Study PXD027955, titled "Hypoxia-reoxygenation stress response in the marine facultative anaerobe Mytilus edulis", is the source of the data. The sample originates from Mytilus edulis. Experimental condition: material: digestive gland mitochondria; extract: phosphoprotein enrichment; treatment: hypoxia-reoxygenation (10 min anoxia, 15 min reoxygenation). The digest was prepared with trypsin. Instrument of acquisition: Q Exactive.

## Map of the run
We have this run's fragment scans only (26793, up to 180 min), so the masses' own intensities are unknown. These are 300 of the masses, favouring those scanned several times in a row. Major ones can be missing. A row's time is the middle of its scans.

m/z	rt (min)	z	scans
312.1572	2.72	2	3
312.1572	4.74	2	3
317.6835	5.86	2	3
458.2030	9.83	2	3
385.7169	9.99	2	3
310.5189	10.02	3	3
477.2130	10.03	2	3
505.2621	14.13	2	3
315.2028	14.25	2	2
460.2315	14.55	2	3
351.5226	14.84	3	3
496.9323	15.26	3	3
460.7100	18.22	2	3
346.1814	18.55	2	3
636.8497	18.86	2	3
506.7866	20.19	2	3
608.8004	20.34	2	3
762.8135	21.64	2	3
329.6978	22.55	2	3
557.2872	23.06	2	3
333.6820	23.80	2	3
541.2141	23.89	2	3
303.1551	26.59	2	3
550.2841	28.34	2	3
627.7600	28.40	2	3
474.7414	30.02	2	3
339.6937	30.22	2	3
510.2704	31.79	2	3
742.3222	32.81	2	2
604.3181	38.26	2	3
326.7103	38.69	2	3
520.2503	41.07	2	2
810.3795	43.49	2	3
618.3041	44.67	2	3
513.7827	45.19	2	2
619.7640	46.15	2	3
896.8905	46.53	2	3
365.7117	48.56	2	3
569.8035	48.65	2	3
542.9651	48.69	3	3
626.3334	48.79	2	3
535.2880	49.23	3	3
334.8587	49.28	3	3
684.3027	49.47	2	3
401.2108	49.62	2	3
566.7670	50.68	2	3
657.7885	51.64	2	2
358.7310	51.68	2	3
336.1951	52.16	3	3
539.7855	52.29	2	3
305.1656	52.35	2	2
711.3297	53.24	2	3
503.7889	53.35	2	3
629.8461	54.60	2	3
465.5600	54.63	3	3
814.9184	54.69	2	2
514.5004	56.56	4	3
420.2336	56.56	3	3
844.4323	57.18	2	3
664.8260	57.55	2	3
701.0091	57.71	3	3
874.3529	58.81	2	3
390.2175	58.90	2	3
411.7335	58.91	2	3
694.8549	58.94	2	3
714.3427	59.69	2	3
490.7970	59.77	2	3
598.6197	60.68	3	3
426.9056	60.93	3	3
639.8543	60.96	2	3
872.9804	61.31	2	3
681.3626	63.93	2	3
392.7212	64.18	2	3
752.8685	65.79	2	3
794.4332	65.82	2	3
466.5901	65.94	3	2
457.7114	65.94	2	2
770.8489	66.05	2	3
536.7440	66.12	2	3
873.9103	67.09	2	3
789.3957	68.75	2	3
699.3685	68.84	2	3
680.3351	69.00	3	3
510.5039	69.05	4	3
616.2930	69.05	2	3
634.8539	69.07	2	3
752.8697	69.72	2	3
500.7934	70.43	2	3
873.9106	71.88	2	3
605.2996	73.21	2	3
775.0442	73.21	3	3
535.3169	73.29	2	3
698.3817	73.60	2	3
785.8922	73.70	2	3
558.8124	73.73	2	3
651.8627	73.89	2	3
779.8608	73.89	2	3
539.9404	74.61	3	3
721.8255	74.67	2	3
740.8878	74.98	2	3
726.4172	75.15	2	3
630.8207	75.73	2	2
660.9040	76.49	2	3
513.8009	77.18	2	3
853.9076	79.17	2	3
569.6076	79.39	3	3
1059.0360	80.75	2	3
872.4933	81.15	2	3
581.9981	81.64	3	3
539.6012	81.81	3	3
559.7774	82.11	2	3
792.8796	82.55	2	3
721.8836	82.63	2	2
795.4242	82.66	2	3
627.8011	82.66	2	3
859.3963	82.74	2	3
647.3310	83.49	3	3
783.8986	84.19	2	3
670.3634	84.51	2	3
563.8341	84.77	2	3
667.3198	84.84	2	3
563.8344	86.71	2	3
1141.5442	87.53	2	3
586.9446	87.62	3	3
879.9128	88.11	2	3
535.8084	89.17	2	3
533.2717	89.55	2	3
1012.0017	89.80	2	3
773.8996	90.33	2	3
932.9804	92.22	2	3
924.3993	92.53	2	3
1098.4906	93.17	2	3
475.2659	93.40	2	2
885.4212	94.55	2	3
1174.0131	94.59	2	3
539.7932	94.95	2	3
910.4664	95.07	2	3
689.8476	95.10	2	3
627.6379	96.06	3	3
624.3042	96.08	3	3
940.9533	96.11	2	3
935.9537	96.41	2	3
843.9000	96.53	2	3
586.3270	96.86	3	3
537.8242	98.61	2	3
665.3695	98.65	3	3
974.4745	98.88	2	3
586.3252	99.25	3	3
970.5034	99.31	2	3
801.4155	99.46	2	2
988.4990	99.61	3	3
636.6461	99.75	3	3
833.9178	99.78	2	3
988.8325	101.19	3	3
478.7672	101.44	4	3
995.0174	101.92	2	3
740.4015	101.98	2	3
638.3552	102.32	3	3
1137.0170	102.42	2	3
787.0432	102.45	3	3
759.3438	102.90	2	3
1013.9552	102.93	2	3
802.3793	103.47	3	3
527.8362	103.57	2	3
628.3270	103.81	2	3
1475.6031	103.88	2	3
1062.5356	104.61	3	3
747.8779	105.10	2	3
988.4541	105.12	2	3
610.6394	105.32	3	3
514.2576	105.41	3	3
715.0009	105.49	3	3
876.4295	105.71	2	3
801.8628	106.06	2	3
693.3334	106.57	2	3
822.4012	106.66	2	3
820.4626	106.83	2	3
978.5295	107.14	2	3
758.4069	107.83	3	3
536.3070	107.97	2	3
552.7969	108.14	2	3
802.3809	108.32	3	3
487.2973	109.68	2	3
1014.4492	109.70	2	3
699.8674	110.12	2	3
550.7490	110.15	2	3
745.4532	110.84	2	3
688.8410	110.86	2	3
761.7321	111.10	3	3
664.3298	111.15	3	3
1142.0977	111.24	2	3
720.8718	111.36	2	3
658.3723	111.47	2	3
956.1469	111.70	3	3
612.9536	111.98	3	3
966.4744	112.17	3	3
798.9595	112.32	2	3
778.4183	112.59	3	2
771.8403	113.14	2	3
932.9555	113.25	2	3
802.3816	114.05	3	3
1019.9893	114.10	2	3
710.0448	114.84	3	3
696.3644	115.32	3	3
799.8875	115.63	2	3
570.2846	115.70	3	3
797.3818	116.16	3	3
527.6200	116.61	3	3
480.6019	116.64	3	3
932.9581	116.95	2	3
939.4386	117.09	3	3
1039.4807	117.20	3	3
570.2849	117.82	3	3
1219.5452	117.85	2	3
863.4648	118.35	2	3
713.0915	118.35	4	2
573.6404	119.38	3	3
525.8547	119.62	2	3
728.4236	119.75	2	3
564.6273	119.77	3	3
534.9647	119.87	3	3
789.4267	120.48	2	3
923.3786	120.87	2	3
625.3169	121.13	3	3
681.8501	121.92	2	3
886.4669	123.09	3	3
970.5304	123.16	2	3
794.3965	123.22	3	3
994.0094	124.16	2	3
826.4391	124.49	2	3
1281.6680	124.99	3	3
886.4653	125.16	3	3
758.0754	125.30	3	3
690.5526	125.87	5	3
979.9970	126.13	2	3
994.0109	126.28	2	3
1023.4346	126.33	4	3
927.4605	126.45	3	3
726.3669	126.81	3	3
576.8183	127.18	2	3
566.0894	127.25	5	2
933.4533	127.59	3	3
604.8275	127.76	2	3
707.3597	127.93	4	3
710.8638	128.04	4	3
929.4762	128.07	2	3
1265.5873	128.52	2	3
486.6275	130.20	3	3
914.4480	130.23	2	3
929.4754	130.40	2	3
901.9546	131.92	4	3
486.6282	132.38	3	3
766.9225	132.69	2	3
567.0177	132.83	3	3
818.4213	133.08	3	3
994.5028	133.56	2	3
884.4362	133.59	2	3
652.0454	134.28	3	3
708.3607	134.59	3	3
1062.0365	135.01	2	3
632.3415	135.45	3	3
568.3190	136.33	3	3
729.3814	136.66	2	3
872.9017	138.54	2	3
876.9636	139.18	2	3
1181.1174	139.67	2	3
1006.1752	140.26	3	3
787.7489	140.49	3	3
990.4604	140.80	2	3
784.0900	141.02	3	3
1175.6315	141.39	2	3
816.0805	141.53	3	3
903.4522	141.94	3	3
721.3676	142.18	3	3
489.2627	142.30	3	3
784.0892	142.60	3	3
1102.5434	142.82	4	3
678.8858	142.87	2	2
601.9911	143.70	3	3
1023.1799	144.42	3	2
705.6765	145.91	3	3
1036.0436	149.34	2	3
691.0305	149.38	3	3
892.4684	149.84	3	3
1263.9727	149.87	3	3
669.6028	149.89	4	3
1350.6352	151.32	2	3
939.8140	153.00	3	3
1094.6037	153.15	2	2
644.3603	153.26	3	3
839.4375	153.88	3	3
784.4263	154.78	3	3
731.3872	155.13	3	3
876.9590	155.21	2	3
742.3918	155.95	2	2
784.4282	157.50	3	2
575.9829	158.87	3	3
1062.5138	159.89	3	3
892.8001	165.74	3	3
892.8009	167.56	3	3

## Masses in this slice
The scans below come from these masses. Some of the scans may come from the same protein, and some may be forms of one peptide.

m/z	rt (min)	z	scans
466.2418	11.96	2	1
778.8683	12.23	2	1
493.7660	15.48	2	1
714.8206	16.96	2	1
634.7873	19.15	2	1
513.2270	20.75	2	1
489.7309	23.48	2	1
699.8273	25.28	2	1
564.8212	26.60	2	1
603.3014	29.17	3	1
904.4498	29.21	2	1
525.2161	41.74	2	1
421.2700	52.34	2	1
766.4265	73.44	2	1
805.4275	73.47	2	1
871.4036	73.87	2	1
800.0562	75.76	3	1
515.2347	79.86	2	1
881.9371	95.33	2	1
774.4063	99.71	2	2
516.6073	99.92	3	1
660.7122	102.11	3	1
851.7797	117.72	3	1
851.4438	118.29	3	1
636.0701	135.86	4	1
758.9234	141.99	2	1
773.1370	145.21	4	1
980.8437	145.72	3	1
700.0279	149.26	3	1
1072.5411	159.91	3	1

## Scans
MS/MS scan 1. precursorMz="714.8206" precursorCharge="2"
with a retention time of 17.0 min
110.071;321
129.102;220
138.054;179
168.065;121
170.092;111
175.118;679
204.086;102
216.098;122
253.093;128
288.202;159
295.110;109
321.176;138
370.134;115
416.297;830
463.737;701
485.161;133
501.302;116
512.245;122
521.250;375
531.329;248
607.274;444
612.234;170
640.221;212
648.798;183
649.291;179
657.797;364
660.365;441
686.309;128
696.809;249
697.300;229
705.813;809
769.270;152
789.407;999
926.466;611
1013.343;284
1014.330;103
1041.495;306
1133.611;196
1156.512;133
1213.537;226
Peptide matches:
1. GGTGDDHEEDKLR: 99%
From: Guanine nucleotide-binding protein G(s) subunit alpha (MEDL_2526, A0A8S3PWI3)
Matched peaks:
110.071;321 imm. H
129.102;220 ?
138.054;179 ?
168.065;121 ?
170.092;111 ?
175.118;679 y1
204.086;102 ?
216.098;122 b3
253.093;128 internal-DH
288.202;159 y2
295.110;109 ?
321.176;138 ?
370.134;115 b5-18
416.297;830 y3
463.737;701 y7^2+
485.161;133 b6-18
501.302;116 ?
512.245;122 y8-18^2+
521.250;375 y8^2+
531.329;248 y4
607.274;444 y10^2+
612.234;170 ?
640.221;212 ?
648.798;183 y11-18^2+
649.291;179 ?
657.797;364 y11^2+
660.365;441 y5
686.309;128 y12^2+
696.809;249 ?
697.300;229 ?
705.813;809 parent-18^2+
769.270;152 b8
789.407;999 y6
926.466;611 y7
1013.343;284 b10
1014.330;103 ?
1041.495;306 y8
1133.611;196 ?
1156.512;133 y9
1213.537;226 y10

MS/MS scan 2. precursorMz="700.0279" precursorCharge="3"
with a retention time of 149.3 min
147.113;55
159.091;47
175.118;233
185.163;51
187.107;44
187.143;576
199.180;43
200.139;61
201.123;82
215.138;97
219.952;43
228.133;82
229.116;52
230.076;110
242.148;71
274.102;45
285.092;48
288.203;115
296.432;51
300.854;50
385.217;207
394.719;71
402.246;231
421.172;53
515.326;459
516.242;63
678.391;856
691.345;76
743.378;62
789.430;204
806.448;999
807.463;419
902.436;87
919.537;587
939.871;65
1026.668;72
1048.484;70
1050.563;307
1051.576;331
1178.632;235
Peptide matches:
1. TLDGFTDGLQMLQYINLR: 99%
From: Leucine-rich repeat-containing protein 23 (MEDL_4907, A0A8S3PZ95)
Matched peaks:
147.113;55 ?
159.091;47 ?
175.118;233 y1
185.163;51 ?
187.107;44 ?
187.143;576 a2
199.180;43 ?
200.139;61 internal-IN-28
201.123;82 internal-LD-28
215.138;97 b2
219.952;43 ?
228.133;82 internal-IN
229.116;52 internal-LD
230.076;110 ?
242.148;71 internal-LQ
274.102;45 internal-TDG
285.092;48 ?
288.203;115 y2
296.432;51 ?
300.854;50 ?
385.217;207 y3-17
394.719;71 ?
402.246;231 y3
421.172;53 internal-DGFT
515.326;459 y4
516.242;63 b5-18
678.391;856 y5
691.345;76 ?
743.378;62 ?
789.430;204 y6-17
806.448;999 y6
807.463;419 ?
902.436;87 b9-18
919.537;587 y7
939.871;65 ?
1026.668;72 ?
1048.484;70 b10
1050.563;307 y8
1051.576;331 ?
1178.632;235 y9

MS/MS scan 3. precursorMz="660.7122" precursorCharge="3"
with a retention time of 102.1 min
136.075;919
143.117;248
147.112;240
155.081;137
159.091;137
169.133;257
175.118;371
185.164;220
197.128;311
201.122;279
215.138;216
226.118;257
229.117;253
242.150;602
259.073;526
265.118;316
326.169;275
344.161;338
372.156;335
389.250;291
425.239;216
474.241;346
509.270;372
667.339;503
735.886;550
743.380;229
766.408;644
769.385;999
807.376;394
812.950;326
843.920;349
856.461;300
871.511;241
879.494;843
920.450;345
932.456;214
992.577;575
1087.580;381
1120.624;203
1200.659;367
Peptide matches:
1. LQLPVEVLTDNKNVQLR picked at isotope +1: 90%
From: Translation initiation factor eIF2B subunit epsilon (MEDL_52497, A0A8S3UD91)
Matched peaks:
136.075;919 ?
143.117;248 ?
147.112;240 ?
155.081;137 ?
159.091;137 ?
169.133;257 ?
175.118;371 y1
185.164;220 ?
197.128;311 ?
201.122;279 ?
215.138;216 ?
226.118;257 ?
229.117;253 ?
242.150;602 b2
259.073;526 ?
265.118;316 ?
326.169;275 ?
344.161;338 ?
372.156;335 ?
389.250;291 ?
425.239;216 ?
474.241;346 ?
509.270;372 ?
667.339;503 ?
735.886;550 ?
743.380;229 ?
766.408;644 ?
769.385;999 ?
807.376;394 ?
812.950;326 y14^2+
843.920;349 ?
856.461;300 ?
871.511;241 y7
879.494;843 ?
920.450;345 ?
932.456;214 ?
992.577;575 ?
1087.580;381 y9
1120.624;203 ?
1200.659;367 y10

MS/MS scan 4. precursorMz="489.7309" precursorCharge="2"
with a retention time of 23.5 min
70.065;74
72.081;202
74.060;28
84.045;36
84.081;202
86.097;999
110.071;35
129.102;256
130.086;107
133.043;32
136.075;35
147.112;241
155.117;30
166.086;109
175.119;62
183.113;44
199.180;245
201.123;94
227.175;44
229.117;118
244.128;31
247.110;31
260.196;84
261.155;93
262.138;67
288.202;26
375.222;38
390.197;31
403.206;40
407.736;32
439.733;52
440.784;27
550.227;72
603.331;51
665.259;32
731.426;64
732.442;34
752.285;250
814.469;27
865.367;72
Peptide matches:
1. ILSDC[Carbamidomethyl]EGGK: 99%
From: PROM1 (MEDL_3376, A0A8S3Q1D8)
Matched peaks:
70.065;74 ?
72.081;202 ?
74.060;28 ?
84.045;36 imm. E-18
84.081;202 imm. K-17
86.097;999 imm. L/I
110.071;35 ?
129.102;256 y1-18
130.086;107 y1-17
133.043;32 imm. C(cam)
136.075;35 ?
147.112;241 y1
155.117;30 ?
166.086;109 ?
175.119;62 ?
183.113;44 internal-LS-18
199.180;245 a2
201.123;94 internal-LS
227.175;44 b2
229.117;118 ?
244.128;31 y3-17
247.110;31 ?
260.196;84 ?
261.155;93 y3
262.138;67 ?
288.202;26 ?
375.222;38 ?
390.197;31 y4
403.206;40 ?
407.736;32 ?
439.733;52 ?
440.784;27 ?
550.227;72 y5
603.331;51 ?
665.259;32 y6
731.426;64 ?
732.442;34 ?
752.285;250 y7
814.469;27 ?
865.367;72 y8

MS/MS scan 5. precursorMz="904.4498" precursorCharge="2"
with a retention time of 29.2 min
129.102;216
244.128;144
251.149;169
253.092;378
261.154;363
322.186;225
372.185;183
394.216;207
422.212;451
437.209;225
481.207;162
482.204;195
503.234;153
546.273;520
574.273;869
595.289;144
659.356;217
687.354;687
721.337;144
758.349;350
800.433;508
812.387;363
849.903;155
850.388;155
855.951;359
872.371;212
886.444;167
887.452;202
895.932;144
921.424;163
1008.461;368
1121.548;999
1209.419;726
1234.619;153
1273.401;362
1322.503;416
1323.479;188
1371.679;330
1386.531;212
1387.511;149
Peptide matches:
1. LAHDHILSAESSSAQNK: 99%
From: RAB8A (MEDL_5501, A0A8S3Q4M6)
Matched peaks:
129.102;216 y1-18
244.128;144 y2-17
251.149;169 internal-HI
253.092;378 internal-HD
261.154;363 y2
322.186;225 b3
372.185;183 y3-17
394.216;207 ?
422.212;451 ?
437.209;225 b4
481.207;162 ?
482.204;195 ?
503.234;153 internal-HDHI
546.273;520 a5
574.273;869 b5
595.289;144 ?
659.356;217 a6
687.354;687 b6
721.337;144 y7
758.349;350 ?
800.433;508 b7
812.387;363 y15^2+
849.903;155 ?
850.388;155 y8
855.951;359 ?
872.371;212 ?
886.444;167 ?
887.452;202 ?
895.932;144 parent-17^2+
921.424;163 y9
1008.461;368 y10
1121.548;999 y11
1209.419;726 ?
1234.619;153 y12
1273.401;362 ?
1322.503;416 ?
1323.479;188 ?
1371.679;330 y13
1386.531;212 ?
1387.511;149 ?

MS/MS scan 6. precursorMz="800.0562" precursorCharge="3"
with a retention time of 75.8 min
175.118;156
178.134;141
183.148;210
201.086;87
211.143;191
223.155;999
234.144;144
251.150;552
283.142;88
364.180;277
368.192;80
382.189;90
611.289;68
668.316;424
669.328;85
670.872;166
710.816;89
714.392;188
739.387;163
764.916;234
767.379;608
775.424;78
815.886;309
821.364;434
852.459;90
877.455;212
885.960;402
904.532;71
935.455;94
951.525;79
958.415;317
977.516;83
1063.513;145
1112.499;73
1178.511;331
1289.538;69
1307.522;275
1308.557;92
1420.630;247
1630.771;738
Peptide matches:
1. HIMSAAGVPIIEGYHGEDQSASK picked at isotope +1: 90%
From: E6.4.1.4A (MEDL_48741, A0A8S3TR18)
Matched peaks:
175.118;156 ?
178.134;141 ?
183.148;210 internal-PI-28
201.086;87 ?
211.143;191 internal-PI
223.155;999 a2
234.144;144 y2
251.150;552 b2
283.142;88 ?
364.180;277 b3-18
368.192;80 ?
382.189;90 b3
611.289;68 b6
668.316;424 b7
669.328;85 ?
670.872;166 ?
710.816;89 y13^2+
714.392;188 ?
739.387;163 a8
764.916;234 ?
767.379;608 b8
775.424;78 ?
815.886;309 y15^2+
821.364;434 y8
852.459;90 ?
877.455;212 ?
885.960;402 ?
904.532;71 ?
935.455;94 ?
951.525;79 ?
958.415;317 y9
977.516;83 b10
1063.513;145 ?
1112.499;73 ?
1178.511;331 y11
1289.538;69 y12-18
1307.522;275 ?
1308.557;92 ?
1420.630;247 y13
1630.771;738 y15

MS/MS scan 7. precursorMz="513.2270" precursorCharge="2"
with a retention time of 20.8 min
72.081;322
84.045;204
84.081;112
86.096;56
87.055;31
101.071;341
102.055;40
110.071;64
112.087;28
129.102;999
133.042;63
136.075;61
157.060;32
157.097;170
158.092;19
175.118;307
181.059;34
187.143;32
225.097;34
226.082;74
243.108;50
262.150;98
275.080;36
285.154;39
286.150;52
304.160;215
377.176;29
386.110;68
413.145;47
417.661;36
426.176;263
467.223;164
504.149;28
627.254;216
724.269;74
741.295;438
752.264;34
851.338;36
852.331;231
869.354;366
Peptide matches:
1. GVQNC[Carbamidomethyl]YER: 99%
From: Guanine nucleotide-binding protein G(s) subunit alpha (MEDL_2526, A0A8S3PWI3)
Matched peaks:
72.081;322 imm. V
84.045;204 imm. E-18
84.081;112 ?
86.096;56 ?
87.055;31 imm. N
101.071;341 imm. Q
102.055;40 imm. E
110.071;64 ?
112.087;28 imm. R-17
129.102;999 a2
133.042;63 imm. C(cam)
136.075;61 imm. Y
157.060;32 ?
157.097;170 b2
158.092;19 y1-17
175.118;307 y1
181.059;34 ?
187.143;32 ?
225.097;34 ?
226.082;74 ?
243.108;50 internal-QN
262.150;98 ?
275.080;36 internal-NC[Carbamidomethyl]
285.154;39 b3
286.150;52 y2-18
304.160;215 y2
377.176;29 ?
386.110;68 ?
413.145;47 ?
417.661;36 ?
426.176;263 y6-18^2+
467.223;164 y3
504.149;28 ?
627.254;216 y4
724.269;74 y5-17
741.295;438 y5
752.264;34 ?
851.338;36 b7
852.331;231 y6-17
869.354;366 y6

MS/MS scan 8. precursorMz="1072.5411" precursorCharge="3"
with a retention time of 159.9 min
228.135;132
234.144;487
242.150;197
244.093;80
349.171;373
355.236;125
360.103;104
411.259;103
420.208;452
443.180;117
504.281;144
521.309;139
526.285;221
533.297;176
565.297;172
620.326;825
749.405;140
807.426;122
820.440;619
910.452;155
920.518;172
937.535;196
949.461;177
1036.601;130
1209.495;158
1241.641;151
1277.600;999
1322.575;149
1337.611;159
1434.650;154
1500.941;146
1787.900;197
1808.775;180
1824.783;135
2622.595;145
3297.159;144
Peptide matches:
1. QLPTVLDGIVQLIQDEDC[Carbamidomethyl]DLESLSLADSK picked at isotope +1: 90%
From: LRRC16 (MEDL_34273, A0A8S3SGV3)
Matched peaks:
228.135;132 internal-VQ
234.144;487 y2
242.150;197 b2
244.093;80 internal-QD
349.171;373 y3
355.236;125 internal-QLI
360.103;104 internal-DED
411.259;103 internal-LPTV
420.208;452 y4
443.180;117 ?
504.281;144 ?
521.309;139 b5-18
526.285;221 internal-PTVLD
533.297;176 y5
565.297;172 ?
620.326;825 y6
749.405;140 ?
807.426;122 b8-17
820.440;619 y8
910.452;155 ?
920.518;172 ?
937.535;196 b9
949.461;177 ?
1036.601;130 b10
1209.495;158 ?
1241.641;151 ?
1277.600;999 ?
1322.575;149 ?
1337.611;159 ?
1434.650;154 y13-18
1500.941;146 ?
1787.900;197 ?
1808.775;180 ?
1824.783;135 y16
2622.595;145 ?
3297.159;144 ?

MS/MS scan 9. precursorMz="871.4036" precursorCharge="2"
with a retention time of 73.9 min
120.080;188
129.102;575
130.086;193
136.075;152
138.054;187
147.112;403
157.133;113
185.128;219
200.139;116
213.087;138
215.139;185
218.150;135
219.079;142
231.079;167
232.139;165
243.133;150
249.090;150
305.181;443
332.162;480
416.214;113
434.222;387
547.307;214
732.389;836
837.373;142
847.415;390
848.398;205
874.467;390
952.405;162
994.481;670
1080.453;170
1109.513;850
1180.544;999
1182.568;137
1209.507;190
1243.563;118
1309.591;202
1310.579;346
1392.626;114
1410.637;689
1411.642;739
Peptide matches:
1. IAM[Oxidation]TEADFDGQLESAK: 99%
From: E6.4.1.4A (MEDL_48741, A0A8S3TR18)
Matched peaks:
120.080;188 imm. F
129.102;575 y1-18
130.086;193 y1-17
136.075;152 ?
138.054;187 ?
147.112;403 y1
157.133;113 a2
185.128;219 b2
200.139;116 y2-18
213.087;138 ?
215.139;185 internal-LE-28
218.150;135 y2
219.079;142 internal-AM[Oxidation]
231.079;167 internal-M[Oxidation]T-18
232.139;165 ?
243.133;150 internal-LE
249.090;150 internal-M[Oxidation]T
305.181;443 y3
332.162;480 b3
416.214;113 y4-18
434.222;387 y4
547.307;214 y5
732.389;836 y7
837.373;142 ?
847.415;390 y8
848.398;205 ?
874.467;390 ?
952.405;162 ?
994.481;670 y9
1080.453;170 ?
1109.513;850 y10
1180.544;999 y11
1182.568;137 ?
1209.507;190 ?
1243.563;118 ?
1309.591;202 y12
1310.579;346 ?
1392.626;114 y13-18
1410.637;689 y13
1411.642;739 y13 iso1

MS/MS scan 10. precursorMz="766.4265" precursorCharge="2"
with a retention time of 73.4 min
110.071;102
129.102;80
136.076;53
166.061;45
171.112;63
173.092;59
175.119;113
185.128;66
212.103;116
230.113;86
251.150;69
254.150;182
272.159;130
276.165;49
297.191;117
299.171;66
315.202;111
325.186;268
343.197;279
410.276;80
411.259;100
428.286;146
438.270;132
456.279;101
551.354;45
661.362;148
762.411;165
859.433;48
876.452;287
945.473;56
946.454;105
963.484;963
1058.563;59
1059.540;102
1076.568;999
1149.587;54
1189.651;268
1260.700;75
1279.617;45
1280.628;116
Peptide matches:
1. LGTAILSNTGSQLTR: 99%
From: LRRC16 (MEDL_34273, A0A8S3SGV3)
Matched peaks:
110.071;102 ?
129.102;80 ?
136.076;53 ?
166.061;45 ?
171.112;63 b2
173.092;59 internal-TA
175.119;113 y1
185.128;66 internal-AI
212.103;116 internal-GTA-18
230.113;86 internal-GTA
251.150;69 ?
254.150;182 b3-18
272.159;130 b3
276.165;49 y2
297.191;117 ?
299.171;66 ?
315.202;111 a4
325.186;268 b4-18
343.197;279 b4
410.276;80 ?
411.259;100 ?
428.286;146 a5
438.270;132 b5-18
456.279;101 b5
551.354;45 b6-18
661.362;148 y6
762.411;165 y7
859.433;48 y8-17
876.452;287 y8
945.473;56 y9-18
946.454;105 y9-17
963.484;963 y9
1058.563;59 y10-18
1059.540;102 y10-17
1076.568;999 y10
1149.587;54 ?
1189.651;268 y11
1260.700;75 y12
1279.617;45 ?
1280.628;116 ?

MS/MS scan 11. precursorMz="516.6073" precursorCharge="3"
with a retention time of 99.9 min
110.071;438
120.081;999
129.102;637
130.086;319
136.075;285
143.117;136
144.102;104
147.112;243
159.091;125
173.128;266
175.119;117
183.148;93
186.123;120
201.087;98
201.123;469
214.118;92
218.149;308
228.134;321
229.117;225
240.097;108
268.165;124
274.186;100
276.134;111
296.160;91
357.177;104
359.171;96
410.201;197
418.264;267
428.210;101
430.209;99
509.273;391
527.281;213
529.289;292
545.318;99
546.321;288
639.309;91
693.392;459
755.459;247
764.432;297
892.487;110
Peptide matches:
1. EAINVEQAFQTVAK: 99%
From: RAB7A (MEDL_13479, A0A8S3QPF3)
Matched peaks:
110.071;438 ?
120.081;999 imm. F
129.102;637 y1-18
130.086;319 y1-17
136.075;285 ?
143.117;136 ?
144.102;104 ?
147.112;243 y1
159.091;125 ?
173.128;266 ?
175.119;117 ?
183.148;93 ?
186.123;120 internal-NV-28
201.087;98 b2
201.123;469 y2-17
214.118;92 internal-NV
218.149;308 y2
228.134;321 internal-IN
229.117;225 internal-VE
240.097;108 ?
268.165;124 ?
274.186;100 ?
276.134;111 internal-FQ
296.160;91 b3-18
357.177;104 internal-VEQ
359.171;96 ?
410.201;197 b4-18
418.264;267 y4
428.210;101 b4
430.209;99 ?
509.273;391 b5-18
527.281;213 b5
529.289;292 ?
545.318;99 ?
546.321;288 y5
639.309;91 ?
693.392;459 y6
755.459;247 ?
764.432;297 y7
892.487;110 y8

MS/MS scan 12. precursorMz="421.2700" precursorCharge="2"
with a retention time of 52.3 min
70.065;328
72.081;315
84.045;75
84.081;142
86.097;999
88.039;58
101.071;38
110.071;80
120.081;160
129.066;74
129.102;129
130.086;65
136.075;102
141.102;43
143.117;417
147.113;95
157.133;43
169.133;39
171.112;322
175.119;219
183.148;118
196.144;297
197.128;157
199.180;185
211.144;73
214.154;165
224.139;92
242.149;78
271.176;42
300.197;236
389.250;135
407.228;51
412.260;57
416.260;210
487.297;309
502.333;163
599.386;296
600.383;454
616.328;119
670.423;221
Peptide matches:
1. QILAGALR: 80%
From: MTMR1_2 (MEDL_9081, A0A8S3QFX8), if the peptide is right
Matched peaks:
70.065;328 ?
72.081;315 ?
84.045;75 imm. Q-17
84.081;142 ?
86.097;999 imm. L/I
88.039;58 ?
101.071;38 a1
110.071;80 ?
120.081;160 ?
129.066;74 ?
129.102;129 ?
130.086;65 ?
136.075;102 ?
141.102;43 ?
143.117;417 ?
147.113;95 ?
157.133;43 ?
169.133;39 ?
171.112;322 ?
175.119;219 y1
183.148;118 ?
196.144;297 ?
197.128;157 ?
199.180;185 ?
211.144;73 ?
214.154;165 a2
224.139;92 b2-18
242.149;78 b2
271.176;42 y2-17
300.197;236 ?
389.250;135 ?
407.228;51 ?
412.260;57 parent-18^2+
416.260;210 y4
487.297;309 y5
502.333;163 ?
599.386;296 ?
600.383;454 y6
616.328;119 ?
670.423;221 ?
Probably mixed in: AVAPLLTR [z=2] - 171.11 is b2, 389.25 is y3, 502.33 is y4, 599.39 is y5, 670.42 is y6

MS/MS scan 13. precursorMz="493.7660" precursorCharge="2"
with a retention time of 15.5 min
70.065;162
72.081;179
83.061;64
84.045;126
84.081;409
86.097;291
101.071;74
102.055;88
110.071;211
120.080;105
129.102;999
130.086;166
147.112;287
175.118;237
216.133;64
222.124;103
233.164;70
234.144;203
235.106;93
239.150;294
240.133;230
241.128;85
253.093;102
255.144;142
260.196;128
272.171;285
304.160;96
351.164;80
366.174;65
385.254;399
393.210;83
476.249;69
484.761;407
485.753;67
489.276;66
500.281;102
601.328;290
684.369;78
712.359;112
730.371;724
Peptide matches:
1. QKETDIPR: 99%
From: COX15 (MEDL_57111, A0A8S3UUY7)
Matched peaks:
70.065;162 imm. P
72.081;179 ?
83.061;64 ?
84.045;126 imm. E-18
84.081;409 imm. K-17
86.097;291 imm. L/I
101.071;74 a1
102.055;88 imm. E
110.071;211 ?
120.080;105 ?
129.102;999 ?
130.086;166 ?
147.112;287 ?
175.118;237 y1
216.133;64 ?
222.124;103 ?
233.164;70 ?
234.144;203 ?
235.106;93 ?
239.150;294 b2-18
240.133;230 b2-17
241.128;85 ?
253.093;102 ?
255.144;142 y2-17
260.196;128 ?
272.171;285 y2
304.160;96 ?
351.164;80 ?
366.174;65 ?
385.254;399 y3
393.210;83 ?
476.249;69 ?
484.761;407 parent-18^2+
485.753;67 ?
489.276;66 ?
500.281;102 y4
601.328;290 y5
684.369;78 ?
712.359;112 y6-18
730.371;724 y6

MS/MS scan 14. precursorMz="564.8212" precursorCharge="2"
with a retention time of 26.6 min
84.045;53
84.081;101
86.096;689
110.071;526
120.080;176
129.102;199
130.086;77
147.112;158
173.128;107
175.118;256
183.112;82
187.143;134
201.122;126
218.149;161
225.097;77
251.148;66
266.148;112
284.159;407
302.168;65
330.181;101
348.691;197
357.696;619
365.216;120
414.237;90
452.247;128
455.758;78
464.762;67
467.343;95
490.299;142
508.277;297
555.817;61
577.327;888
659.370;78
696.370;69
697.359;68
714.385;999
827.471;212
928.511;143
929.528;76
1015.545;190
Peptide matches:
1. ISTIHSTTLR: 99%
From: Calcium-transporting ATPase (MEDL_15217, A0A8S3R0W7)
Matched peaks:
84.045;53 ?
84.081;101 ?
86.096;689 imm. L/I
110.071;526 imm. H
120.080;176 ?
129.102;199 ?
130.086;77 ?
147.112;158 ?
173.128;107 a2
175.118;256 y1
183.112;82 b2-18
187.143;134 ?
201.122;126 b2
218.149;161 ?
225.097;77 internal-HS
251.148;66 internal-IH
266.148;112 ?
284.159;407 b3-18
302.168;65 b3
330.181;101 ?
348.691;197 y6-18^2+
357.696;619 y6^2+
365.216;120 ?
414.237;90 y7^2+
452.247;128 ?
455.758;78 y8-18^2+
464.762;67 y8^2+
467.343;95 ?
490.299;142 y4
508.277;297 y9^2+
555.817;61 parent-18^2+
577.327;888 y5
659.370;78 ?
696.370;69 y6-18
697.359;68 y6-17
714.385;999 y6
827.471;212 y7
928.511;143 y8
929.528;76 ?
1015.545;190 y9

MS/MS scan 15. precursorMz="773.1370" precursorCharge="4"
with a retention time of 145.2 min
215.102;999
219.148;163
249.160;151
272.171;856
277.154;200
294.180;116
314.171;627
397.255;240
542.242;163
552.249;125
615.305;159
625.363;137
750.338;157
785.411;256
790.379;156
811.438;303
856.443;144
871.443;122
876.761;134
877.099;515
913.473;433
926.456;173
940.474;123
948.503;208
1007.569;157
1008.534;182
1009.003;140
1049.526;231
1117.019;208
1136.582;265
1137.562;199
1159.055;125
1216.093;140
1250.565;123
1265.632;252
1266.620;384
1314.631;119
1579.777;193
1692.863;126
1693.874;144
Peptide matches:
1. DVVFPTIDDAHWLSNIESTHWLDHIK picked at isotope +1: 85%
From: MTMR1_2 (MEDL_9081, A0A8S3QFX8)
Matched peaks:
215.102;999 b2
219.148;163 ?
249.160;151 ?
272.171;856 ?
277.154;200 ?
294.180;116 ?
314.171;627 b3
397.255;240 y3
542.242;163 internal-PTIDD
552.249;125 ?
615.305;159 ?
625.363;137 y5
750.338;157 ?
785.411;256 ?
790.379;156 ?
811.438;303 y6
856.443;144 ?
871.443;122 ?
876.761;134 y22^3+
877.099;515 y22^3+ iso1
913.473;433 ?
926.456;173 ?
940.474;123 ?
948.503;208 y7
1007.569;157 ?
1008.534;182 ?
1009.003;140 ?
1049.526;231 ?
1117.019;208 ?
1136.582;265 y9
1137.562;199 ?
1159.055;125 y19^2+
1216.093;140 ?
1250.565;123 ?
1265.632;252 y10
1266.620;384 ?
1314.631;119 y22^2+
1579.777;193 y13
1692.863;126 y14
1693.874;144 y14 iso1

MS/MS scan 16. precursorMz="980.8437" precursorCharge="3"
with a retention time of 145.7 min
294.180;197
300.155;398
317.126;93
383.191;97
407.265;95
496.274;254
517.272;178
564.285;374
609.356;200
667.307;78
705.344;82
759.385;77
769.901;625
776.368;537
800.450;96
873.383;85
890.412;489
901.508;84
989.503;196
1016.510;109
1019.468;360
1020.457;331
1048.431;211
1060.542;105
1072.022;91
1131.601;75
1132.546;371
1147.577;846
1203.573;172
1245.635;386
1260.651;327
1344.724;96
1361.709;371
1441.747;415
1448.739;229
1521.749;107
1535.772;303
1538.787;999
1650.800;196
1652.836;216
Peptide matches:
1. DAILTITGAM[Oxidation]ATLNPPVLLENPDNQFR: 90%
From: Guanine nucleotide-binding protein G(s) subunit alpha (MEDL_2526, A0A8S3PWI3)
Matched peaks:
294.180;197 internal-PPV
300.155;398 b3
317.126;93 ?
383.191;97 ?
407.265;95 internal-PPVL
496.274;254 b5-18
517.272;178 ?
564.285;374 y4
609.356;200 b6-18
667.307;78 ?
705.344;82 ?
759.385;77 ?
769.901;625 y13^2+
776.368;537 y6
800.450;96 ?
873.383;85 y7-17
890.412;489 y7
901.508;84 ?
989.503;196 ?
1016.510;109 ?
1019.468;360 y8
1020.457;331 ?
1048.431;211 ?
1060.542;105 ?
1072.022;91 ?
1131.601;75 ?
1132.546;371 y9
1147.577;846 ?
1203.573;172 ?
1245.635;386 y10
1260.651;327 ?
1344.724;96 ?
1361.709;371 ?
1441.747;415 y12
1448.739;229 ?
1521.749;107 y13-17
1535.772;303 ?
1538.787;999 y13
1650.800;196 ?
1652.836;216 y14

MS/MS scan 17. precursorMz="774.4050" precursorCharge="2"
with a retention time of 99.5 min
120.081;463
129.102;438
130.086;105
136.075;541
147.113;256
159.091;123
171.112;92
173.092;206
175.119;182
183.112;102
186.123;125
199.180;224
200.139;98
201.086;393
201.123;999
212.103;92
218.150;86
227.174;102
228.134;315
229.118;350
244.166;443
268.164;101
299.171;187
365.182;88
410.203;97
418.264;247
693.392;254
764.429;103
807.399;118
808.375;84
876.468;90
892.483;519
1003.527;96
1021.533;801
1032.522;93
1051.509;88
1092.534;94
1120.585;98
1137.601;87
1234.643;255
Same neutral mass as scan 11, at another charge and at about the same time. Shared peaks include scan 11's b2, y1, y2, y4, y6, y7 and y8.
Peptide matches:
1. EAINVEQAFQTVAK: 99%
From: RAB7A (MEDL_13479, A0A8S3QPF3)
Matched peaks:
120.081;463 imm. F
129.102;438 y1-18
130.086;105 y1-17
136.075;541 ?
147.113;256 y1
159.091;123 ?
171.112;92 internal-VA
173.092;206 a2
175.119;182 ?
183.112;102 ?
186.123;125 ?
199.180;224 ?
200.139;98 y2-18
201.086;393 b2
201.123;999 y2-17
212.103;92 ?
218.150;86 y2
227.174;102 ?
228.134;315 internal-IN
229.118;350 internal-VE
244.166;443 ?
268.164;101 ?
299.171;187 internal-AIN
365.182;88 ?
410.203;97 b4-18
418.264;247 y4
693.392;254 y6
764.429;103 y7
807.399;118 ?
808.375;84 ?
876.468;90 ?
892.483;519 y8
1003.527;96 y9-18
1021.533;801 y9
1032.522;93 ?
1051.509;88 ?
1092.534;94 ?
1120.585;98 y10
1137.601;87 ?
1234.643;255 y11

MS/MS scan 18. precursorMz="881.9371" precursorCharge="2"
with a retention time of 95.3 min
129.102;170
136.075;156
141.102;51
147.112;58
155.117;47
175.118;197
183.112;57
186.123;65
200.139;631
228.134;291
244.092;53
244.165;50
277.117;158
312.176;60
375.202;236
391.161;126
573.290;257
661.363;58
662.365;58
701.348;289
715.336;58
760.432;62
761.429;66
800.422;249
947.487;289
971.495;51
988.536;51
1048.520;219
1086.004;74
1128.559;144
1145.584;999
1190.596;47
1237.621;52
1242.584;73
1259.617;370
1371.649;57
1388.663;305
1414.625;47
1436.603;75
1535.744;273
Peptide matches:
1. NIFENPTFVQFNHR: 99%
From: COX15 (MEDL_57111, A0A8S3UUY7)
Matched peaks:
129.102;170 ?
136.075;156 ?
141.102;51 ?
147.112;58 ?
155.117;47 ?
175.118;197 y1
183.112;57 ?
186.123;65 ?
200.139;631 a2
228.134;291 b2
244.092;53 internal-EN
244.165;50 ?
277.117;158 internal-FE
312.176;60 y2
375.202;236 b3
391.161;126 internal-FEN
573.290;257 y4
661.363;58 ?
662.365;58 ?
701.348;289 y5
715.336;58 b6
760.432;62 ?
761.429;66 ?
800.422;249 y6
947.487;289 y7
971.495;51 ?
988.536;51 ?
1048.520;219 y8
1086.004;74 ?
1128.559;144 y9-17
1145.584;999 y9
1190.596;47 b10
1237.621;52 ?
1242.584;73 y10-17
1259.617;370 y10
1371.649;57 y11-17
1388.663;305 y11
1414.625;47 ?
1436.603;75 ?
1535.744;273 y12

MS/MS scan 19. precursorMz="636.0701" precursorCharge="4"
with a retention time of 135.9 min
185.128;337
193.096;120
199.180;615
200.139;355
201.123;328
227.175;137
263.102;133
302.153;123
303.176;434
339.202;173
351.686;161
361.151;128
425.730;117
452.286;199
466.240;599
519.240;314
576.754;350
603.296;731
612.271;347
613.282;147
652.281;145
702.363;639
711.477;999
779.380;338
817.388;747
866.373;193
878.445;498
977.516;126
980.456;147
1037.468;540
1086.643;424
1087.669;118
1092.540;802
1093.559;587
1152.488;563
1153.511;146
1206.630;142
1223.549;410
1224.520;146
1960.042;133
Peptide matches:
1. LLWDHNVVDILADGYDVHYGAR: 99%
From: ClpB (MEDL_38063, A0A8S3T2W4)
Matched peaks:
185.128;337 internal-LA
193.096;120 ?
199.180;615 a2
200.139;355 ?
201.123;328 ?
227.175;137 b2
263.102;133 ?
302.153;123 y5^2+
303.176;434 y3
339.202;173 ?
351.686;161 y6^2+
361.151;128 ?
425.730;117 ?
452.286;199 ?
466.240;599 y4
519.240;314 y9^2+
576.754;350 y10^2+
603.296;731 y5
612.271;347 y11^2+
613.282;147 ?
652.281;145 ?
702.363;639 y6
711.477;999 ?
779.380;338 b6
817.388;747 y7
866.373;193 ?
878.445;498 b7
977.516;126 b8
980.456;147 y8
1037.468;540 y9
1086.643;424 ?
1087.669;118 ?
1092.540;802 b9
1093.559;587 ?
1152.488;563 y10
1153.511;146 ?
1206.630;142 ?
1223.549;410 y11
1224.520;146 ?
1960.042;133 ?

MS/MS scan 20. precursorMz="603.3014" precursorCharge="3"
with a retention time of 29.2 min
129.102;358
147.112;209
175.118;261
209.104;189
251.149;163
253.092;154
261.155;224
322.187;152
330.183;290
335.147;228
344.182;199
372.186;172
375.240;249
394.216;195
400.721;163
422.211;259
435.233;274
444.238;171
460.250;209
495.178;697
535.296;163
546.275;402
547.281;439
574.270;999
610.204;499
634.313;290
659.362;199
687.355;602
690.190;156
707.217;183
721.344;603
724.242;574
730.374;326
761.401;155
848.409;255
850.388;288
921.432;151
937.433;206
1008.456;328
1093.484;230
The same neutral mass as scan 5, at another charge and at about the same time. The peaks in common include that scan's b3, b5, b6, y2, y7, y8, y9 and y10.
Peptide matches:
1. LAHDHILSAESSSAQNK: 99%
From: RAB8A (MEDL_5501, A0A8S3Q4M6)
Matched peaks:
129.102;358 y1-18
147.112;209 y1
175.118;261 ?
209.104;189 internal-AH
251.149;163 internal-HI
253.092;154 internal-HD
261.155;224 y2
322.187;152 b3
330.183;290 ?
335.147;228 ?
344.182;199 b6^2+
372.186;172 y3-17
375.240;249 ?
394.216;195 ?
400.721;163 b7^2+
422.211;259 ?
435.233;274 b8-18^2+
444.238;171 b8^2+
460.250;209 y4
495.178;697 ?
535.296;163 ?
546.275;402 a5
547.281;439 y5
574.270;999 b5
610.204;499 ?
634.313;290 y6
659.362;199 a6
687.355;602 b6
690.190;156 ?
707.217;183 ?
721.344;603 y7
724.242;574 ?
730.374;326 ?
761.401;155 ?
848.409;255 ?
850.388;288 y8
921.432;151 y9
937.433;206 ?
1008.456;328 y10
1093.484;230 ?

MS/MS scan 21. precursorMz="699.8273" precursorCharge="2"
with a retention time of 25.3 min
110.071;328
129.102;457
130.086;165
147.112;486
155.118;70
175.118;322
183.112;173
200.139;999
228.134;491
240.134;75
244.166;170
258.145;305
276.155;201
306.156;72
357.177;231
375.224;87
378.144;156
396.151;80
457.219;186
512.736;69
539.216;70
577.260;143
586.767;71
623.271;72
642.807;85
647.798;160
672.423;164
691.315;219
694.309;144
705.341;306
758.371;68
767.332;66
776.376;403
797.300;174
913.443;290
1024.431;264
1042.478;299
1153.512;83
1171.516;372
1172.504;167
Peptide matches:
1. NIEEHASQDVEK: 99%
From: RAB8A (MEDL_5501, A0A8S3Q4M6)
Matched peaks:
110.071;328 imm. H
129.102;457 y1-18
130.086;165 y1-17
147.112;486 y1
155.118;70 ?
175.118;322 ?
183.112;173 ?
200.139;999 a2
228.134;491 b2
240.134;75 ?
244.166;170 ?
258.145;305 y2-18
276.155;201 y2
306.156;72 ?
357.177;231 b3
375.224;87 y3
378.144;156 ?
396.151;80 internal-EEH
457.219;186 y8^2+
512.736;69 y9-18^2+
539.216;70 ?
577.260;143 y10-18^2+
586.767;71 ?
623.271;72 b5
642.807;85 y11^2+
647.798;160 ?
672.423;164 ?
691.315;219 parent-17^2+
694.309;144 b6
705.341;306 y6
758.371;68 y7-18
767.332;66 ?
776.376;403 y7
797.300;174 ?
913.443;290 y8
1024.431;264 b9
1042.478;299 y9
1153.512;83 y10-18
1171.516;372 y10
1172.504;167 ?

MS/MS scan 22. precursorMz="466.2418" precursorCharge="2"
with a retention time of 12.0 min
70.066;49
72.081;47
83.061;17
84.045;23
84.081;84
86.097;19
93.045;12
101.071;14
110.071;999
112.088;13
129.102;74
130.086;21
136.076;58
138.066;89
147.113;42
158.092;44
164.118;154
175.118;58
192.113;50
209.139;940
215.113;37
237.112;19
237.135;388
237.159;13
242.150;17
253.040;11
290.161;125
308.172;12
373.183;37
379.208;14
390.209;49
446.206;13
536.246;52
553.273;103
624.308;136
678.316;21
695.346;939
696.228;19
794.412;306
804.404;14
Peptide matches:
1. HVAAYGTGR: 99%
From: Calcium-transporting ATPase (MEDL_15217, A0A8S3R0W7)
Matched peaks:
70.066;49 ?
72.081;47 imm. V
83.061;17 ?
84.045;23 ?
84.081;84 ?
86.097;19 ?
93.045;12 ?
101.071;14 ?
110.071;999 imm. H
112.088;13 imm. R-17
129.102;74 ?
130.086;21 ?
136.076;58 imm. Y
138.066;89 ?
147.113;42 ?
158.092;44 y1-17
164.118;154 ?
175.118;58 y1
192.113;50 ?
209.139;940 a2
215.113;37 y2-17
237.112;19 ?
237.135;388 b2
237.159;13 ?
242.150;17 internal-VAA
253.040;11 ?
290.161;125 b3-18
308.172;12 b3
373.183;37 y4-17
379.208;14 b4
390.209;49 y4
446.206;13 ?
536.246;52 y5-17
553.273;103 y5
624.308;136 y6
678.316;21 y7-17
695.346;939 y7
696.228;19 ?
794.412;306 y8
804.404;14 ?

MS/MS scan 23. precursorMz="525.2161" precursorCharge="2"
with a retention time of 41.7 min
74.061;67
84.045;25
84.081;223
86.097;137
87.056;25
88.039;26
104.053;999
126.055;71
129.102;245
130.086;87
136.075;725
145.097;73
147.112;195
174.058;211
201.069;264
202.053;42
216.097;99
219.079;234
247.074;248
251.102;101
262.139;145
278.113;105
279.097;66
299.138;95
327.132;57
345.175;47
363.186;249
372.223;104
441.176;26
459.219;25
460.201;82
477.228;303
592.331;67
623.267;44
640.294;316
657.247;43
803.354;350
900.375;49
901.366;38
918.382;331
Peptide matches:
1. MDYYNTDK: 99%
From: Calcium-transporting ATPase (MEDL_15217, A0A8S3R0W7)
Matched peaks:
74.061;67 imm. T
84.045;25 ?
84.081;223 imm. K-17
86.097;137 ?
87.056;25 imm. N
88.039;26 imm. D
104.053;999 imm. M
126.055;71 ?
129.102;245 y1-18
130.086;87 y1-17
136.075;725 imm. Y
145.097;73 ?
147.112;195 y1
174.058;211 ?
201.069;264 ?
202.053;42 ?
216.097;99 internal-NT
219.079;234 a2
247.074;248 b2
251.102;101 internal-DY-28
262.139;145 y2
278.113;105 internal-YN
279.097;66 internal-DY
299.138;95 internal-YY-28
327.132;57 internal-YY
345.175;47 y3-18
363.186;249 y3
372.223;104 ?
441.176;26 internal-YYN
459.219;25 y4-18
460.201;82 y4-17
477.228;303 y4
592.331;67 ?
623.267;44 y5-17
640.294;316 y5
657.247;43 ?
803.354;350 y6
900.375;49 y7-18
901.366;38 ?
918.382;331 y7

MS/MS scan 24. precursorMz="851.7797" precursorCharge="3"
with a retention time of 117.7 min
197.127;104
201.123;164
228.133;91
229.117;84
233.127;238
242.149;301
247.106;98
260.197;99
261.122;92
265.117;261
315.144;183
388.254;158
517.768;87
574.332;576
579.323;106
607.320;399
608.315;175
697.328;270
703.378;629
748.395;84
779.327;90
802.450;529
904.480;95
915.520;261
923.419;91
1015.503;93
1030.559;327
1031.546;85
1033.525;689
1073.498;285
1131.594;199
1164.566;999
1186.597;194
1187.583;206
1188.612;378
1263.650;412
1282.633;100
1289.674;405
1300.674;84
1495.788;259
Peptide matches:
1. LQVEHPVTEMVTGTDLVEWQIK picked at isotope +1: 99%
From: E6.4.1.4A (MEDL_48741, A0A8S3TR18)
Matched peaks:
197.127;104 internal-PV
201.123;164 internal-VT
228.133;91 internal-QV
229.117;84 internal-VE
233.127;238 ?
242.149;301 b2
247.106;98 ?
260.197;99 y2
261.122;92 ?
265.117;261 ?
315.144;183 internal-WQ
388.254;158 y3
517.768;87 ?
574.332;576 y4
579.323;106 a5
607.320;399 b5
608.315;175 ?
697.328;270 ?
703.378;629 y5
748.395;84 ?
779.327;90 ?
802.450;529 y6
904.480;95 b8
915.520;261 y7
923.419;91 ?
1015.503;93 b9-18
1030.559;327 y8
1031.546;85 ?
1033.525;689 b9
1073.498;285 ?
1131.594;199 y9
1164.566;999 b10
1186.597;194 ?
1187.583;206 ?
1188.612;378 y10
1263.650;412 b11
1282.633;100 ?
1289.674;405 y11
1300.674;84 ?
1495.788;259 ?

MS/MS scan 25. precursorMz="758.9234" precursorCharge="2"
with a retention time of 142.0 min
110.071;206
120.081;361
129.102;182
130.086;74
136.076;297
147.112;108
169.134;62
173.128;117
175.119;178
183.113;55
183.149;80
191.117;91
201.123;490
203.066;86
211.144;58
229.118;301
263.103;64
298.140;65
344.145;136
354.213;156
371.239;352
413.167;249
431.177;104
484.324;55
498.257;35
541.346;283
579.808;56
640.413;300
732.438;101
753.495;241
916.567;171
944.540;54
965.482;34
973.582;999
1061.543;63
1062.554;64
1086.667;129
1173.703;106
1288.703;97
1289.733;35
Peptide matches:
1. DLDSIGYIVGIPVR: 99%
From: PROM1 (MEDL_3376, A0A8S3Q1D8)
Matched peaks:
110.071;206 ?
120.081;361 ?
129.102;182 ?
130.086;74 ?
136.076;297 imm. Y
147.112;108 ?
169.134;62 ?
173.128;117 ?
175.119;178 y1
183.113;55 ?
183.149;80 internal-IP-28
191.117;91 ?
201.123;490 a2
203.066;86 internal-DS
211.144;58 internal-IP
229.118;301 b2
263.103;64 ?
298.140;65 ?
344.145;136 b3
354.213;156 y3-17
371.239;352 y3
413.167;249 b4-18
431.177;104 b4
484.324;55 y4
498.257;35 ?
541.346;283 y5
579.808;56 ?
640.413;300 y6
732.438;101 ?
753.495;241 y7
916.567;171 y8
944.540;54 ?
965.482;34 ?
973.582;999 y9
1061.543;63 ?
1062.554;64 ?
1086.667;129 y10
1173.703;106 y11
1288.703;97 ?
1289.733;35 ?

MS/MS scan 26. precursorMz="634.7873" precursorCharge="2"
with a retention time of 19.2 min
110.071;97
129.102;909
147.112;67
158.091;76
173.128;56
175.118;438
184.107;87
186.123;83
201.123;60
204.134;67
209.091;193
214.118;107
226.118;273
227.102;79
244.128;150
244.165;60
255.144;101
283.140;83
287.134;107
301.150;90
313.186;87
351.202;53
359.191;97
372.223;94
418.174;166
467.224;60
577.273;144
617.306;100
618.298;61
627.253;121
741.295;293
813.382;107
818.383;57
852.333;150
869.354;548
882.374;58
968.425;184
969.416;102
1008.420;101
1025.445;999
Relative to scan 7, the neutral mass is about 243.12 Da heavier. The peaks in common include that scan's y1, y3, y4, y5 and y6.
Peptide matches:
1. DKGVQNC[Carbamidomethyl]YER: 99%
From: Guanine nucleotide-binding protein G(s) subunit alpha (MEDL_2526, A0A8S3PWI3)
Matched peaks:
110.071;97 ?
129.102;909 ?
147.112;67 ?
158.091;76 y1-17
173.128;56 ?
175.118;438 y1
184.107;87 ?
186.123;83 internal-KG
201.123;60 ?
204.134;67 ?
209.091;193 ?
214.118;107 ?
226.118;273 b2-18
227.102;79 b2-17
244.128;150 b2
244.165;60 ?
255.144;101 ?
283.140;83 b3-18
287.134;107 y2-17
301.150;90 b3
313.186;87 ?
351.202;53 ?
359.191;97 ?
372.223;94 ?
418.174;166 ?
467.224;60 y3
577.273;144 y9^2+
617.306;100 ?
618.298;61 ?
627.253;121 y4
741.295;293 y5
813.382;107 ?
818.383;57 ?
852.333;150 y6-17
869.354;548 y6
882.374;58 ?
968.425;184 y7
969.416;102 ?
1008.420;101 y8-17
1025.445;999 y8

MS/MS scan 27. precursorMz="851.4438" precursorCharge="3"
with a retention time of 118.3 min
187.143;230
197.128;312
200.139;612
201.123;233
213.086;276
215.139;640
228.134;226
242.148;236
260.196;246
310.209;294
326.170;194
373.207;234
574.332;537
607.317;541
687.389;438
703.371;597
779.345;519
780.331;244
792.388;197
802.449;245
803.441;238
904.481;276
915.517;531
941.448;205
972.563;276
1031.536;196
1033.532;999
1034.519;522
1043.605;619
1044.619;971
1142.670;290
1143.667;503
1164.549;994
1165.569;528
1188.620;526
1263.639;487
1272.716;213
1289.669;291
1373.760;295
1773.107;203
Peptide matches:
1. LQVEHPVTEMVTGTDLVEWQIK: 99%
From: E6.4.1.4A (MEDL_48741, A0A8S3TR18)
Matched peaks:
187.143;230 ?
197.128;312 internal-PV
200.139;612 internal-QV-28
201.123;233 internal-VT
213.086;276 ?
215.139;640 ?
228.134;226 internal-QV
242.148;236 b2
260.196;246 y2
310.209;294 ?
326.170;194 ?
373.207;234 ?
574.332;537 y4
607.317;541 b5
687.389;438 ?
703.371;597 y5
779.345;519 ?
780.331;244 ?
792.388;197 ?
802.449;245 y6
803.441;238 b7
904.481;276 b8
915.517;531 y7
941.448;205 ?
972.563;276 ?
1031.536;196 ?
1033.532;999 b9
1034.519;522 ?
1043.605;619 ?
1044.619;971 ?
1142.670;290 ?
1143.667;503 ?
1164.549;994 b10
1165.569;528 ?
1188.620;526 y10
1263.639;487 b11
1272.716;213 ?
1289.669;291 y11
1373.760;295 ?
1773.107;203 ?

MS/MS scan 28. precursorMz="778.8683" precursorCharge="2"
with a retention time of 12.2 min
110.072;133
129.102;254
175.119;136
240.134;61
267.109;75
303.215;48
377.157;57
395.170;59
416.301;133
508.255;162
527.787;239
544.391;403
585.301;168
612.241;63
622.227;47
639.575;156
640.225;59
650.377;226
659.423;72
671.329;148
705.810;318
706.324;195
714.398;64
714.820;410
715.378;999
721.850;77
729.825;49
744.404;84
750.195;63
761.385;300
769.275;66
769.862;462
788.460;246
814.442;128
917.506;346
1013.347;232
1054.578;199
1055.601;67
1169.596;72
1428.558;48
Compared with scan 1, the neutral mass is about 128.10 Da heavier. Shared peaks include scan 1's b8 and b10. Shifted by that mass: scan 1's y1 to 303.22 (y2 here), y2 to 416.30 (y3 here), y3 to 544.39 (y4 here), y4 to 659.42 (y5 here), y5 to 788.46 (y6 here).
Peptide matches:
1. GGTGDDHEEDKLRK: 99%
From: Guanine nucleotide-binding protein G(s) subunit alpha (MEDL_2526, A0A8S3PWI3)
Matched peaks:
110.072;133 imm. H
129.102;254 y1-18
175.119;136 ?
240.134;61 ?
267.109;75 internal-HE
303.215;48 y2
377.157;57 ?
395.170;59 ?
416.301;133 y3
508.255;162 ?
527.787;239 y8^2+
544.391;403 y4
585.301;168 y9^2+
612.241;63 a7
622.227;47 b7-18
639.575;156 ?
640.225;59 b7
650.377;226 ?
659.423;72 y5
671.329;148 y11^2+
705.810;318 b13^2+
706.324;195 ?
714.398;64 ?
714.820;410 ?
715.378;999 ?
721.850;77 y12^2+
729.825;49 ?
744.404;84 ?
750.195;63 ?
761.385;300 ?
769.275;66 b8
769.862;462 parent-18^2+
788.460;246 y6
814.442;128 ?
917.506;346 y7
1013.347;232 b10
1054.578;199 y8
1055.601;67 ?
1169.596;72 y9
1428.558;48 ?

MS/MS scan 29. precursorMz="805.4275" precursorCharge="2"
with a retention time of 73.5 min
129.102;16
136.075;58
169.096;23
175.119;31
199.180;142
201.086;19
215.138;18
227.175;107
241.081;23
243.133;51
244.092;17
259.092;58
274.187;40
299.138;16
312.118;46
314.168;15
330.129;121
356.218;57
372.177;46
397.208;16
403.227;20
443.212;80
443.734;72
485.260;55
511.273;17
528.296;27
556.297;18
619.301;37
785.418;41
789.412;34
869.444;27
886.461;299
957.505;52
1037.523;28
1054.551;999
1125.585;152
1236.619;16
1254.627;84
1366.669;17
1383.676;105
Peptide matches:
1. IIEEAPAPGLSEEVR: 99%
From: E6.4.1.4A (MEDL_48741, A0A8S3TR18)
Matched peaks:
129.102;16 ?
136.075;58 ?
169.096;23 internal-AP
175.119;31 y1
199.180;142 a2
201.086;19 internal-EA
215.138;18 internal-IE-28
227.175;107 b2
241.081;23 internal-EE-18
243.133;51 internal-IE
244.092;17 ?
259.092;58 internal-EE
274.187;40 y2
299.138;16 ?
312.118;46 internal-EEA-18
314.168;15 ?
330.129;121 internal-EEA
356.218;57 b3
372.177;46 internal-IEE
397.208;16 ?
403.227;20 y3
443.212;80 internal-IEEA
443.734;72 y8^2+
485.260;55 b4
511.273;17 ?
528.296;27 ?
556.297;18 b5
619.301;37 y5
785.418;41 ?
789.412;34 y7
869.444;27 y8-17
886.461;299 y8
957.505;52 y9
1037.523;28 y10-17
1054.551;999 y10
1125.585;152 y11
1236.619;16 y12-18
1254.627;84 y12
1366.669;17 ?
1383.676;105 y13

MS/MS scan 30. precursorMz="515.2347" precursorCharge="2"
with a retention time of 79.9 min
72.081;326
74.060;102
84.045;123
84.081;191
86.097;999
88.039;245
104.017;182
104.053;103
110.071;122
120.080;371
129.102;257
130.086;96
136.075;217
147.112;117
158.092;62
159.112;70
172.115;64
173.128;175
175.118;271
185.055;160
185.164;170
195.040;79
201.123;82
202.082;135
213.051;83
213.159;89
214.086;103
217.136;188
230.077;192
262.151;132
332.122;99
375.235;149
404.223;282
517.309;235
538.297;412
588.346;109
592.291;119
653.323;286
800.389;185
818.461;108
Peptide matches:
1. DNFDYLSR: 99%
From: Translation initiation factor eIF2B subunit epsilon (MEDL_52497, A0A8S3UD91)
Matched peaks:
72.081;326 ?
74.060;102 ?
84.045;123 ?
84.081;191 ?
86.097;999 imm. L/I
88.039;245 a1
104.017;182 ?
104.053;103 ?
110.071;122 ?
120.080;371 imm. F
129.102;257 ?
130.086;96 ?
136.075;217 imm. Y
147.112;117 ?
158.092;62 y1-17
159.112;70 ?
172.115;64 ?
173.128;175 internal-LS-28
175.118;271 y1
185.055;160 ?
185.164;170 ?
195.040;79 ?
201.123;82 internal-LS
202.082;135 a2
213.051;83 b2-17
213.159;89 ?
214.086;103 ?
217.136;188 ?
230.077;192 b2
262.151;132 y2
332.122;99 ?
375.235;149 y3
404.223;282 ?
517.309;235 ?
538.297;412 y4
588.346;109 ?
592.291;119 ?
653.323;286 y5
800.389;185 y6
818.461;108 ?

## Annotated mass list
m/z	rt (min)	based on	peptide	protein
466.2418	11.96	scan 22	HVAAYGTGR	Calcium-transporting ATPase (A0A8S3R0W7)
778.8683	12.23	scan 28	GGTGDDHEEDKLRK	Guanine nucleotide-binding protein G(s) subunit alpha (A0A8S3PWI3)
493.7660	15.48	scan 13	QKETDIPR	COX15 (A0A8S3UUY7)
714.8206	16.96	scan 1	GGTGDDHEEDKLR	Guanine nucleotide-binding protein G(s) subunit alpha (A0A8S3PWI3)
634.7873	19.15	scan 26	DKGVQNC[Carbamidomethyl]YER	Guanine nucleotide-binding protein G(s) subunit alpha (A0A8S3PWI3)
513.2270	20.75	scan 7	GVQNC[Carbamidomethyl]YER	Guanine nucleotide-binding protein G(s) subunit alpha (A0A8S3PWI3)
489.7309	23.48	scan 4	ILSDC[Carbamidomethyl]EGGK	PROM1 (A0A8S3Q1D8)
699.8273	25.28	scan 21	NIEEHASQDVEK	RAB8A (A0A8S3Q4M6)
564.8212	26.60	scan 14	ISTIHSTTLR	Calcium-transporting ATPase (A0A8S3R0W7)
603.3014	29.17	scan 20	LAHDHILSAESSSAQNK	RAB8A (A0A8S3Q4M6)
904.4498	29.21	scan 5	LAHDHILSAESSSAQNK	RAB8A (A0A8S3Q4M6)
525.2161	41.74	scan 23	MDYYNTDK	Calcium-transporting ATPase (A0A8S3R0W7)
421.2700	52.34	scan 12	QILAGALR (uncertain)	MTMR1_2 (A0A8S3QFX8), if the peptide is right
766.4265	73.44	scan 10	LGTAILSNTGSQLTR	LRRC16 (A0A8S3SGV3)
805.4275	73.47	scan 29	IIEEAPAPGLSEEVR	E6.4.1.4A (A0A8S3TR18)
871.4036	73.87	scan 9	IAM[Oxidation]TEADFDGQLESAK	E6.4.1.4A (A0A8S3TR18)
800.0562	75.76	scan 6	HIMSAAGVPIIEGYHGEDQSASK picked at isotope +1	E6.4.1.4A (A0A8S3TR18)
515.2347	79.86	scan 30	DNFDYLSR	Translation initiation factor eIF2B subunit epsilon (A0A8S3UD91)
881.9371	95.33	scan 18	NIFENPTFVQFNHR	COX15 (A0A8S3UUY7)
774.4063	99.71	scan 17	EAINVEQAFQTVAK	RAB7A (A0A8S3QPF3)
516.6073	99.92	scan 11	EAINVEQAFQTVAK	RAB7A (A0A8S3QPF3)
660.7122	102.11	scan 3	LQLPVEVLTDNKNVQLR picked at isotope +1	Translation initiation factor eIF2B subunit epsilon (A0A8S3UD91)
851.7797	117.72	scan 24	LQVEHPVTEMVTGTDLVEWQIK picked at isotope +1	E6.4.1.4A (A0A8S3TR18)
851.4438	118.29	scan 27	LQVEHPVTEMVTGTDLVEWQIK	E6.4.1.4A (A0A8S3TR18)
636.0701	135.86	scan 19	LLWDHNVVDILADGYDVHYGAR	ClpB (A0A8S3T2W4)
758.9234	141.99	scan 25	DLDSIGYIVGIPVR	PROM1 (A0A8S3Q1D8)
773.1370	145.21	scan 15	DVVFPTIDDAHWLSNIESTHWLDHIK picked at isotope +1	MTMR1_2 (A0A8S3QFX8)
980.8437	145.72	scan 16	DAILTITGAM[Oxidation]ATLNPPVLLENPDNQFR	Guanine nucleotide-binding protein G(s) subunit alpha (A0A8S3PWI3)
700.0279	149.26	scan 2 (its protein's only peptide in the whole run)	TLDGFTDGLQMLQYINLR	Leucine-rich repeat-containing protein 23 (A0A8S3PZ95) (rests on one peptide)
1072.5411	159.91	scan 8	QLPTVLDGIVQLIQDEDC[Carbamidomethyl]DLESLSLADSK picked at isotope +1	LRRC16 (A0A8S3SGV3)

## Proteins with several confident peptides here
- Scans 1, 7, 16, 26 and 28: 5 peptides of Guanine nucleotide-binding protein G(s) subunit alpha (MEDL_2526, A0A8S3PWI3). These scans cover residues 8-21, 87-113 and 142-151 of its 193 residues.
- Scans 3 and 30: 2 peptides of Translation initiation factor eIF2B subunit epsilon (MEDL_52497, A0A8S3UD91). These scans cover residues 198-214 and 235-242 of its 682 residues.
- Scans 4 and 25: 2 peptides of PROM1 (MEDL_3376, A0A8S3Q1D8). These scans cover residues 105-118 and 433-441 of its 739 residues.
- Scans 5, 20 and 21: 2 peptides of RAB8A (MEDL_5501, A0A8S3Q4M6). These scans cover residues 105-116 and 177-193 of its 212 residues.
- Scans 6, 9, 24, 27 and 29: 4 peptides of E6.4.1.4A (MEDL_48741, A0A8S3TR18). These scans cover residues 141-163, 190-205, 258-272 and 313-334 of its 700 residues.
- Scans 8 and 10: 2 peptides of LRRC16 (MEDL_34273, A0A8S3SGV3). These scans cover residues 208-222 and 469-497 of its 1363 residues.
- Scans 13 and 18: 2 peptides of COX15 (MEDL_57111, A0A8S3UUY7). These scans cover residues 227-234 and 331-344 of its 427 residues.
- Scans 14, 22 and 23: 3 peptides of Calcium-transporting ATPase (MEDL_15217, A0A8S3R0W7). These scans cover residues 73-82, 360-367 and 456-464 of its 907 residues.